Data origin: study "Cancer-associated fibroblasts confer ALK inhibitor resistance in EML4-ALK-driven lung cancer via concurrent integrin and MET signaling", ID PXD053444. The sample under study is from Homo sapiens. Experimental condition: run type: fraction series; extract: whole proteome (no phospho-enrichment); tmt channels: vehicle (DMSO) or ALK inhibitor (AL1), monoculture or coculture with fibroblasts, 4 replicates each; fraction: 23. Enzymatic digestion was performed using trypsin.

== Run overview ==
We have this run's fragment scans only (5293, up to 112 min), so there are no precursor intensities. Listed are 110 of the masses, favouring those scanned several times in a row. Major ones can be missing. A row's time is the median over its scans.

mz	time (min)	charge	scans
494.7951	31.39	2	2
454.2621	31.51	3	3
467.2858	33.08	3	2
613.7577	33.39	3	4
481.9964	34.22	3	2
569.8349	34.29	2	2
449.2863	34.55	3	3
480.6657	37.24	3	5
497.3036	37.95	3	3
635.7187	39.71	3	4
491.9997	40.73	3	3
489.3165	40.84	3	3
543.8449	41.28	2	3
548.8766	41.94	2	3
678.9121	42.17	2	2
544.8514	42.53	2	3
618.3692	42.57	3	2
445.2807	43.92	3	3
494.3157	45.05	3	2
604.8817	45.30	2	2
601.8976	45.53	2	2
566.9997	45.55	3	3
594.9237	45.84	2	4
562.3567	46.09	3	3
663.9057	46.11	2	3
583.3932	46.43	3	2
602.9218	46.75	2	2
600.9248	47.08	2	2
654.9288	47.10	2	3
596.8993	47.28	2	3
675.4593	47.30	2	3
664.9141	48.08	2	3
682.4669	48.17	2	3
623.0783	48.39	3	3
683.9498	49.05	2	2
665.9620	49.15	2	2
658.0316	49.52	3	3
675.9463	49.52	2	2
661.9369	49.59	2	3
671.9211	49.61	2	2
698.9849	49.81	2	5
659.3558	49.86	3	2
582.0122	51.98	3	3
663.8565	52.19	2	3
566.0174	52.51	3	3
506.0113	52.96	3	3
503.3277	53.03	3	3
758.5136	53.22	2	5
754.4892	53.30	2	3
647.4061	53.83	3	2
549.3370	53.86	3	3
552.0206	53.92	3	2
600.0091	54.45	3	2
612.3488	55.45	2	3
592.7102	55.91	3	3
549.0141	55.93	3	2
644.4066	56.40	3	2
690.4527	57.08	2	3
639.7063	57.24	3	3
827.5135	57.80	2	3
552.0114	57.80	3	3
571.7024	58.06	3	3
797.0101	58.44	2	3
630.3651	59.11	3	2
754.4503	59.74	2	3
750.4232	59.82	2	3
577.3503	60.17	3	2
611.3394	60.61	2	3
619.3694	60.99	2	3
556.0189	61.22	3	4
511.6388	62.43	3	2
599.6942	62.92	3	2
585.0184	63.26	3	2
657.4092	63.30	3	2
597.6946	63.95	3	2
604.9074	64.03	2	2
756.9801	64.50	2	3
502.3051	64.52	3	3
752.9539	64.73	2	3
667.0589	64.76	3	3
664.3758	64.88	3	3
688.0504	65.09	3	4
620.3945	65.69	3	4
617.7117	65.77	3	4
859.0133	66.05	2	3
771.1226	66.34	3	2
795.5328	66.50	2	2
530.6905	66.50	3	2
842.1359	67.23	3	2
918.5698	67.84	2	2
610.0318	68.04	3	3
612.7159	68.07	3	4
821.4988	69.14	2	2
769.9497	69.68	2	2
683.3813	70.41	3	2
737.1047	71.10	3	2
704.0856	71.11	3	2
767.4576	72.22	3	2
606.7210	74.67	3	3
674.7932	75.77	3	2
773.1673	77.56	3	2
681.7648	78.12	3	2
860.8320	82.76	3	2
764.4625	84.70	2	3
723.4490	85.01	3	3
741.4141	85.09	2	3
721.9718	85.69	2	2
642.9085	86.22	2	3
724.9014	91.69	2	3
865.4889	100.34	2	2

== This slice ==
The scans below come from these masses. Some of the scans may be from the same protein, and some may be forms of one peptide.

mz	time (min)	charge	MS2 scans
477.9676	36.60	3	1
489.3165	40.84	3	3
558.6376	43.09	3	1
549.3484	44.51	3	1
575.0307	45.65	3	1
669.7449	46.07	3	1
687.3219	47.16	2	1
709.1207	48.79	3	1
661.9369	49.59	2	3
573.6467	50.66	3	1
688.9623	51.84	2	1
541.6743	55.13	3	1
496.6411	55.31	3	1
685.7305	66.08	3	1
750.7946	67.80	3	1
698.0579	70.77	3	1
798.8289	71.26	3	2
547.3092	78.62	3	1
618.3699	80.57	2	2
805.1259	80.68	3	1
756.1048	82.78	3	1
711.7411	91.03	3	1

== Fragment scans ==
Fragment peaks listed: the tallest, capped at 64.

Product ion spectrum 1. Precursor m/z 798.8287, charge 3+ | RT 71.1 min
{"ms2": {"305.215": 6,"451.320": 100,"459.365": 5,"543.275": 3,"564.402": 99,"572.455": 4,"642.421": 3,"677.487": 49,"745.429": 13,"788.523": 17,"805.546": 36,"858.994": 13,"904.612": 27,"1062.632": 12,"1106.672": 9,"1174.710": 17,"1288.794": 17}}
Ions assigned: 305.215: cleaved tag, 451.320: y1, 564.402: y2, 677.487: y3, 745.429: b11^2, 788.523: y4-NH3, 805.546: y4, 858.994: b13^2, 904.612: y5, 1106.672: y7, 1174.710: b8
Interpretation: (+304.21)-ISRGTIEILSDVQLIK(+304.21) selected as M+1
Assignment confidence: 90%
From: Putative ribosomal protein uL10-like (RPLP0P6, Q8NHW5) (or a close relative)

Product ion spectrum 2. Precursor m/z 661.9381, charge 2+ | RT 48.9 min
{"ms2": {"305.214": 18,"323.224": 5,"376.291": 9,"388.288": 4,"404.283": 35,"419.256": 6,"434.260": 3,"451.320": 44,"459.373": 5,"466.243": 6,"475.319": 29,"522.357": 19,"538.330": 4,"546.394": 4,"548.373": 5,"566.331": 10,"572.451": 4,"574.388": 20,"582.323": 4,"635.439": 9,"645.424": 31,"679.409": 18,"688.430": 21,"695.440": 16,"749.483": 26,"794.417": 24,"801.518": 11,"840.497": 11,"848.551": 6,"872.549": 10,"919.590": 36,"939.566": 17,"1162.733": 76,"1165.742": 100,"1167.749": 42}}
Ions assigned: 305.214: cleaved tag, 376.291: a1, 404.283: b1, 451.320: y1, 475.319: b2, 522.357: y2, 546.394: a3, 574.388: b3, 635.439: y3, 688.430: b4, 749.483: y4, 801.518: b5, 848.551: y5, 872.549: b6, 919.590: y6
Interpretation: (+304.21)-VAVNLAK(+304.21)
Assignment confidence: 99%
From: Protein GPR108 (GPR108, Q9NPR9)

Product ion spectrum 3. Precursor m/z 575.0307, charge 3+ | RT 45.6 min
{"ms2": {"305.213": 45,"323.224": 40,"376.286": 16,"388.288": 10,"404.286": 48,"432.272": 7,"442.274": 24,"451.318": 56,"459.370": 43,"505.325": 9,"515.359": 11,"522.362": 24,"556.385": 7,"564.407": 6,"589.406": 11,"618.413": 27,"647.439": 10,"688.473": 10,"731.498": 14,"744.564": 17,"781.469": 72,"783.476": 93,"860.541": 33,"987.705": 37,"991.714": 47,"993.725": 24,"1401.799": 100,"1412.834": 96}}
Ions assigned: 305.213: cleaved tag, 376.286: a1, 404.286: b1, 432.272: y5^2, 451.318: y1, 505.325: b2, 522.362: y2, 618.413: b3, 731.498: b4, 860.541: b5
Interpretation: (+304.21)-VTLLEANRAK(+304.21)
Assignment confidence: 99%
From: Formin-like protein 3 (FMNL3, Q8IVF7) (or a close relative)

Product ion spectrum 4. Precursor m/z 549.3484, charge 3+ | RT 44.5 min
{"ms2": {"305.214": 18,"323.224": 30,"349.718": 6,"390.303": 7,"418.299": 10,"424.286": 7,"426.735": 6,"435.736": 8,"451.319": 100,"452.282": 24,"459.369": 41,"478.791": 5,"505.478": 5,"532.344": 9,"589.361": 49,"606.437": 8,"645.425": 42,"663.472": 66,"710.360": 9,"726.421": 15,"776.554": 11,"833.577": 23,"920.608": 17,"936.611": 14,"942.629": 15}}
Ions assigned: 305.214: cleaved tag, 390.303: a1, 418.299: b1, 426.735: b6-H2O^2, 435.736: b6^2, 451.319: y1, 532.344: b2, 589.361: b3, 663.472: y3, 726.421: b4, 776.554: y4, 833.577: y5, 920.608: y6
Interpretation: (+304.21)-LNGHSGLIVK(+304.21)
Assignment confidence: 99%
From: FERM domain-containing protein 6 (FRMD6, Q96NE9)

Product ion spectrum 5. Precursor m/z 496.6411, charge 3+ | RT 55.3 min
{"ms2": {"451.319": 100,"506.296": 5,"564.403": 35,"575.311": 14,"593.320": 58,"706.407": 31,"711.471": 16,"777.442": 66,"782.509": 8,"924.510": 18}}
Ions assigned: 451.319: y1, 564.403: y2, 575.311: b3-H2O, 593.320: b3, 706.407: b4, 711.471: y3, 777.442: b5, 782.509: y4, 924.510: b6
Interpretation: (+304.21)-SNSLAFIK(+304.21)
Assignment confidence: 99%
From: Cytoplasmic dynein 1 heavy chain 1 (DYNC1H1, Q14204)

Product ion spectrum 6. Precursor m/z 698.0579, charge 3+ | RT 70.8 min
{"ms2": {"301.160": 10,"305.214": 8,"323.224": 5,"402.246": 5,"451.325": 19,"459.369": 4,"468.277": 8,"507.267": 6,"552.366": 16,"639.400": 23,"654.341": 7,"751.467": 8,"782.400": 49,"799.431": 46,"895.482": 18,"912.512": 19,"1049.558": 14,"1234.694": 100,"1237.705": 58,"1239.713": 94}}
Ions assigned: 305.214: cleaved tag, 451.325: y1, 507.267: b2, 552.366: y2, 639.400: y3, 654.341: b3, 782.400: b4, 799.431: y4, 895.482: b5, 912.512: y5, 1049.558: b7-H2O
Interpretation: (+304.21)-DSFQIATLIC(+57.02)STK(+304.21)
Assignment confidence: 99%
From: Dedicator of cytokinesis protein 5 (DOCK5, Q9H7D0)

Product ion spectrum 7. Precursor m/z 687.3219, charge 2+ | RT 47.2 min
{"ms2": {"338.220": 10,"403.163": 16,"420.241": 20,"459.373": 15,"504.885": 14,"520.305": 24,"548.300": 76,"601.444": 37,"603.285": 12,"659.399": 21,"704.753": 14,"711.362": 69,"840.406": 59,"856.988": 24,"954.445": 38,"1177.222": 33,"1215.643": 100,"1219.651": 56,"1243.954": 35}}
Ions assigned: 403.163: y3-NH3, 420.241: b1, 520.305: a3, 548.300: b3, 711.362: b4, 840.406: b5, 954.445: b6
Interpretation: (+304.21)-DGAYENC(+57.02)QL
Assignment confidence: 98%
From: Microfibril-associated glycoprotein 3 (MFAP3, P55082)

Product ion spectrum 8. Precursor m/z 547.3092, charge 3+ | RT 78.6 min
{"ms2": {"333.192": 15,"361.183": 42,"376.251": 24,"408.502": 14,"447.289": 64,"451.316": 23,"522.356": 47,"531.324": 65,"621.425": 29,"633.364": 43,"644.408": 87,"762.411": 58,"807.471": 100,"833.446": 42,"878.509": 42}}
Ions assigned: 376.251: b1, 447.289: b2, 531.324: y5, 633.364: b3, 644.408: y6, 762.411: b4, 807.471: y7, 833.446: b5, 878.509: y8
Interpretation: (+304.21)-AAWEAYLSRLGV
Assignment confidence: 99%
From: Uridine 5'-monophosphate synthase (UMPS, P11172)

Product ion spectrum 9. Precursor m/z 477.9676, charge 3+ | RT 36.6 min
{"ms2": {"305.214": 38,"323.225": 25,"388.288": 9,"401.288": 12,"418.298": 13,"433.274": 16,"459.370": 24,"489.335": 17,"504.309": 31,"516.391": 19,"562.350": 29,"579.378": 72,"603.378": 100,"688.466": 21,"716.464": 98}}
Ions assigned: 305.214: cleaved tag, 418.298: b1, 489.335: b2, 562.350: y2-NH3, 579.378: y2, 603.378: b3, 688.466: a4, 716.464: b4
Interpretation: (+304.21)-LANLHQK(+304.21)
Assignment confidence: 98%
From: eIF-2-alpha kinase GCN2 (EIF2AK4, Q9P2K8) (or a close relative)

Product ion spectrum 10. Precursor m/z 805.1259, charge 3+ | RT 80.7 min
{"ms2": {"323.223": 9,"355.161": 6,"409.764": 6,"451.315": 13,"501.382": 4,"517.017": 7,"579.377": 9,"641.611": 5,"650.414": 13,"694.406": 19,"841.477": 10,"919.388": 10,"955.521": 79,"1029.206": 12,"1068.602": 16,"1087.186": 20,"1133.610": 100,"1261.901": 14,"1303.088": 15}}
Ions assigned: 355.161: int PGAE, 451.315: y1, 579.377: y2, 650.414: y3, 694.406: b3, 841.477: b4, 955.521: b5, 1068.602: b6, 1133.610: y8
Interpretation: (+304.21)-EIFFNILVPGAEEAQK(+304.21)
Assignment confidence: 99%
From: Protein OS-9 (OS9, Q13438)

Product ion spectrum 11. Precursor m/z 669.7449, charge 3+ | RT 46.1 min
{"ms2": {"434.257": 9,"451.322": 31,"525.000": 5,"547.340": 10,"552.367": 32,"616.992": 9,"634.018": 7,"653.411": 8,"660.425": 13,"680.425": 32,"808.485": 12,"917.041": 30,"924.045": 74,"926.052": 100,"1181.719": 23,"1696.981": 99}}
Ions assigned: 434.257: b1, 451.322: y1, 547.340: b2, 552.367: y2, 660.425: b3, 680.425: y3, 808.485: y4
Interpretation: (+304.21)-ELIRQAALQQTK(+304.21)
Assignment confidence: 99%
From: Nuclear factor NF-kappa-B p105 subunit (NFKB1, P19838)

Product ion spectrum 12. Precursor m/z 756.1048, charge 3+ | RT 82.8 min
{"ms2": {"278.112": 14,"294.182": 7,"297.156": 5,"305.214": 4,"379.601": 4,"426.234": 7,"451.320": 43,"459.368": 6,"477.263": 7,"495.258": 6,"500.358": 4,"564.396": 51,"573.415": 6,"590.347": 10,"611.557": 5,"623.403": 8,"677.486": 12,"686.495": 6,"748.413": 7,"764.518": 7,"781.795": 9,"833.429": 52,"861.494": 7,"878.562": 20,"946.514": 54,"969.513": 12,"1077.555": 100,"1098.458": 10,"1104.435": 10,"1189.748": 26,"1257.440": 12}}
Ions assigned: 305.214: cleaved tag, 426.234: int PTIN, 451.320: y1, 477.263: b2, 590.347: b3, 677.486: y3, 764.518: y4, 833.429: b5, 878.562: y5, 946.514: b6, 1077.555: b7, 1189.748: y8
Interpretation: (+304.21)-GDLQDLMPTINSLIK(+304.21)
Assignment confidence: 99%
From: eIF-2-alpha kinase GCN2 (EIF2AK4, Q9P2K8)

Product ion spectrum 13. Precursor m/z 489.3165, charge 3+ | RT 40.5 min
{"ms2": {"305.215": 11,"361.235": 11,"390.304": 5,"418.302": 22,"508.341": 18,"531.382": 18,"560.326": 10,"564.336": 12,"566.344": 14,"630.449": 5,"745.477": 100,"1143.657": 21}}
Ions assigned: 305.215: cleaved tag, 361.235: y4^2, 390.304: a1, 418.302: b1, 508.341: y2, 531.382: b2, 630.449: b3, 745.477: b4
Interpretation: (+304.21)-LIVDGRGK(+304.21)
Assignment confidence: 99%
From: T-complex protein 1 subunit eta (CCT7, Q99832)

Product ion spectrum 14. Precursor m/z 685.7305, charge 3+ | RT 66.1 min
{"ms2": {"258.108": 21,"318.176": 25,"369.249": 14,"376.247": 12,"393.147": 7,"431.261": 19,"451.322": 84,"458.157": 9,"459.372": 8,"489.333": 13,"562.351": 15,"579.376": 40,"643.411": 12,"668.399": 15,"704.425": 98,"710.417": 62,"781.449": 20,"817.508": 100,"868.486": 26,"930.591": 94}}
Ions assigned: 258.108: int QE, 376.247: b1, 451.322: y1, 489.333: b2, 562.351: y2-NH3, 579.376: y2, 704.425: b4, 710.417: y3, 781.449: y4, 817.508: b5, 868.486: y5, 930.591: b6
Interpretation: (+304.21)-AISQILQESAMQK(+304.21)
Assignment confidence: 99%
From: E3 ubiquitin-protein ligase LRSAM1 (LRSAM1, Q6UWE0)

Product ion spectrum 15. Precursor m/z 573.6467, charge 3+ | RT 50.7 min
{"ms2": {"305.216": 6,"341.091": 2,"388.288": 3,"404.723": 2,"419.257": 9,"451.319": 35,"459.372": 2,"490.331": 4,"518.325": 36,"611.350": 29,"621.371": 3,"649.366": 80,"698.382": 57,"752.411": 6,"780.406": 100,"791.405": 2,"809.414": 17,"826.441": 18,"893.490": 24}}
Ions assigned: 305.216: cleaved tag, 404.723: y4-H2O^2, 419.257: b1, 451.319: y1, 490.331: a2, 518.325: b2, 611.350: y2, 621.371: a3, 649.366: b3, 698.382: y3, 752.411: a4, 780.406: b4, 809.414: y4-NH3, 826.441: y4, 893.490: b5
Interpretation: (+304.21)-NVMMIQSC(+57.02)K(+304.21)
Assignment confidence: 99%
From: CCN family member 1 (CCN1, O00622)

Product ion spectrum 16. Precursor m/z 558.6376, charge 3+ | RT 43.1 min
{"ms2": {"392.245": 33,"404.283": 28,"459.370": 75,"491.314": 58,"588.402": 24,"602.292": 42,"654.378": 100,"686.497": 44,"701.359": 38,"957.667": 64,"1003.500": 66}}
Ions assigned: 392.245: b1, 491.314: b2, 602.292: y4, 654.378: b3, 701.359: y5, 1003.500: y7-NH3
Interpretation: (+304.21)-SVYYRVYYTR
Assignment confidence: 99%
From: Golgi resident protein GCP60 (ACBD3, Q9H3P7)

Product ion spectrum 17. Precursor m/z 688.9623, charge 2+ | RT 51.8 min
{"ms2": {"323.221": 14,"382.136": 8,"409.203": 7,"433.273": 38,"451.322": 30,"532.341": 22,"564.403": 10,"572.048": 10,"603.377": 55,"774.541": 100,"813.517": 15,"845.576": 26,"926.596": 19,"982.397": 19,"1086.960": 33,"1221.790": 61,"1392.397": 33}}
Ions assigned: 433.273: b1, 451.322: y1, 532.341: b2, 564.403: y2, 603.377: b3, 774.541: y4, 813.517: b5, 845.576: y5, 926.596: b6
Interpretation: (+304.21)-QVAPLLK(+304.21)
Assignment confidence: 99%
From: Homeobox protein cut-like 1 (CUX1, P39880)

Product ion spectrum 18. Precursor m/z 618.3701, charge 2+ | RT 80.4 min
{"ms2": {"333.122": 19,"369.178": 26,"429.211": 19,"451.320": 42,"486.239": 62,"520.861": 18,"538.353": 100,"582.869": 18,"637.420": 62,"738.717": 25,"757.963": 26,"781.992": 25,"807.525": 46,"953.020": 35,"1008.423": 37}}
Ions assigned: 429.211: b3, 451.320: y1, 486.239: b4, 538.353: y2, 637.420: y3, 807.525: y5
Interpretation: (+42.01)-SLWGLVSK(+304.21)
Assignment confidence: 99%
From: Signal transducer and activator of transcription 6 (STAT6, P42226)

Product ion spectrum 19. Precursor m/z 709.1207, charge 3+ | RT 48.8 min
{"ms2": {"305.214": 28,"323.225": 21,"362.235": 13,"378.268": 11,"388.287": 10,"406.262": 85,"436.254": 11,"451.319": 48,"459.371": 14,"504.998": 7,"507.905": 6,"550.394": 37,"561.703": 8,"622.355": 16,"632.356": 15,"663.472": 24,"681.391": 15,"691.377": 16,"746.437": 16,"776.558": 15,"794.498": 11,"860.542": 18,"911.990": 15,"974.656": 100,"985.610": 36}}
Ions assigned: 305.214: cleaved tag, 378.268: a1, 406.262: b1, 451.319: y1, 550.394: y2, 632.356: b3, 663.472: y3, 746.437: int PESK(+304.21), 776.558: y4, 860.542: y10^2, 974.656: y6
Interpretation: (+304.21)-TPESK(+304.21)PTILVK(+304.21)
Assignment confidence: 99%
From: RRP15-like protein (RRP15, Q9Y3B9)

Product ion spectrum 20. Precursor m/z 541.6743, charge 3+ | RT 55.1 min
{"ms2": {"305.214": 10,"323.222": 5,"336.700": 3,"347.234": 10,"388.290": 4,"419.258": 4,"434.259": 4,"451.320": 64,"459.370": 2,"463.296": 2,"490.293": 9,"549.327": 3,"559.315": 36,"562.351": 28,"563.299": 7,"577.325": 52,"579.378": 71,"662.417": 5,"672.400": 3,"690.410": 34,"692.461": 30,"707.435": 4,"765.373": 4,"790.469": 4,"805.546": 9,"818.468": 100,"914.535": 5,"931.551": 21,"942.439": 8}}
Ions assigned: 305.214: cleaved tag, 419.258: b1, 451.320: y1, 490.293: b2, 549.327: a3, 559.315: b3-H2O, 562.351: y2-NH3, 577.325: b3, 579.378: y2, 662.417: a4, 672.400: b4-H2O, 690.410: b4, 692.461: y3, 790.469: a5, 805.546: y4, 818.468: b5, 931.551: b6
Interpretation: (+304.21)-NASLQLLQK(+304.21)
Assignment confidence: 99%
From: Pleckstrin homology-like domain family B member 1 (PHLDB1, Q86UU1)

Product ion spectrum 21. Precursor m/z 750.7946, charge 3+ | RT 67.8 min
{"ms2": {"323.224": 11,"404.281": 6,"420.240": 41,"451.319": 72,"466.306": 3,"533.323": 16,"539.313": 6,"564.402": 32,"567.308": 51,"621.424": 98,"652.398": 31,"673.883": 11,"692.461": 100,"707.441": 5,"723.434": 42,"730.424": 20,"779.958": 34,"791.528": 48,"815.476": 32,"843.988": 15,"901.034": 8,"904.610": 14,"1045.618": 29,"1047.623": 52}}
Ions assigned: 404.281: b1, 451.319: y1, 533.323: b2, 564.402: y2, 621.424: y3, 673.883: b9^2, 692.461: y4, 730.424: b10^2, 779.958: b11^2, 791.528: y5, 815.476: b12^2, 843.988: b13^2, 904.610: y6
Interpretation: (+304.21)-VEERNTISLLVAGLK(+304.21)
Assignment confidence: 99%
From: Cytoplasmic dynein 1 heavy chain 1 (DYNC1H1, Q14204)

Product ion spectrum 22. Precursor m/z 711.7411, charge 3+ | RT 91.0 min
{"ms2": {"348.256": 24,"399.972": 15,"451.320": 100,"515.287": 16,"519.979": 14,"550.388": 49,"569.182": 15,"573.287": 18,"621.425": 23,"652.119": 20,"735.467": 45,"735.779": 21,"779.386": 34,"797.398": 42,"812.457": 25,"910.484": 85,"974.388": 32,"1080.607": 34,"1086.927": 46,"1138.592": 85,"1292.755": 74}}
Ions assigned: 451.320: y1, 550.388: y2, 621.425: y3, 735.467: y4, 779.386: b4-H2O, 797.398: b4, 910.484: b5, 1138.592: b7
Interpretation: (+304.21)-EDFTLLDFINAVK(+304.21)
Assignment confidence: 99%
From: Ubiquitin-like modifier-activating enzyme 6 (UBA6, A0AVT1)

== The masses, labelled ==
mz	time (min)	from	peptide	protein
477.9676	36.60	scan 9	(+304.21)-LANLHQK(+304.21)	EIF2AK4 (or a close relative)
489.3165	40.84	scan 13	(+304.21)-LIVDGRGK(+304.21)	CCT7
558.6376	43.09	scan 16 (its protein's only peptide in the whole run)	(+304.21)-SVYYRVYYTR	ACBD3 (rests on one peptide)
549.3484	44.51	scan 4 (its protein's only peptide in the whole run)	(+304.21)-LNGHSGLIVK(+304.21)	FRMD6 (rests on one peptide)
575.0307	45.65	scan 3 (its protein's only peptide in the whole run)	(+304.21)-VTLLEANRAK(+304.21)	FMNL3 (or a close relative) (rests on one peptide)
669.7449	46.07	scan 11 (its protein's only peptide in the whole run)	(+304.21)-ELIRQAALQQTK(+304.21)	NFKB1 (rests on one peptide)
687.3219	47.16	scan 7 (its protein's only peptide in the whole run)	(+304.21)-DGAYENC(+57.02)QL	MFAP3 (rests on one peptide)
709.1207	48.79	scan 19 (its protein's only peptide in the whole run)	(+304.21)-TPESK(+304.21)PTILVK(+304.21)	RRP15 (rests on one peptide)
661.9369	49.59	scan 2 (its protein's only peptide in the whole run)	(+304.21)-VAVNLAK(+304.21)	GPR108 (rests on one peptide)
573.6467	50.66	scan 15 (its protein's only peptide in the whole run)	(+304.21)-NVMMIQSC(+57.02)K(+304.21)	CCN1 (rests on one peptide)
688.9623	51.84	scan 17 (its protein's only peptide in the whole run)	(+304.21)-QVAPLLK(+304.21)	CUX1 (rests on one peptide)
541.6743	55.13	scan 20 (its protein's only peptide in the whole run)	(+304.21)-NASLQLLQK(+304.21)	PHLDB1 (rests on one peptide)
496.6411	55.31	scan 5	(+304.21)-SNSLAFIK(+304.21)	DYNC1H1
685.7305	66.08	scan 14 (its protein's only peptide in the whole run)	(+304.21)-AISQILQESAMQK(+304.21)	LRSAM1 (rests on one peptide)
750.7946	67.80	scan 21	(+304.21)-VEERNTISLLVAGLK(+304.21)	DYNC1H1
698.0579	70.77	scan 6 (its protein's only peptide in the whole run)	(+304.21)-DSFQIATLIC(+57.02)STK(+304.21)	DOCK5 (rests on one peptide)
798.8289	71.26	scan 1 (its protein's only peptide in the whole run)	(+304.21)-ISRGTIEILSDVQLIK(+304.21) selected as M+1	RPLP0P6 (or a close relative) (rests on one peptide)
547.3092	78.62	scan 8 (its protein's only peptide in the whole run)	(+304.21)-AAWEAYLSRLGV	UMPS (rests on one peptide)
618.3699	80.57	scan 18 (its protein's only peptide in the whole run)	(+42.01)-SLWGLVSK(+304.21)	STAT6 (rests on one peptide)
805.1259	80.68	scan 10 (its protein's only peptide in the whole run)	(+304.21)-EIFFNILVPGAEEAQK(+304.21)	OS9 (rests on one peptide)
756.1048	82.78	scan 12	(+304.21)-GDLQDLMPTINSLIK(+304.21)	EIF2AK4
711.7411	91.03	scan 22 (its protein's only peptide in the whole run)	(+304.21)-EDFTLLDFINAVK(+304.21)	UBA6 (rests on one peptide)

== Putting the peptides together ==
- Scans 5 and 21: 2 peptides of Cytoplasmic dynein 1 heavy chain 1 (DYNC1H1, Q14204). These scans cover residues 113-120 and 795-809 of its 4646 residues.
- Scans 9 and 12: 2 peptides of eIF-2-alpha kinase GCN2 (EIF2AK4, Q9P2K8). These scans cover residues 1265-1279 and 1562-1568 of its 1649 residues. 1 of the peptides could also come from a close relative.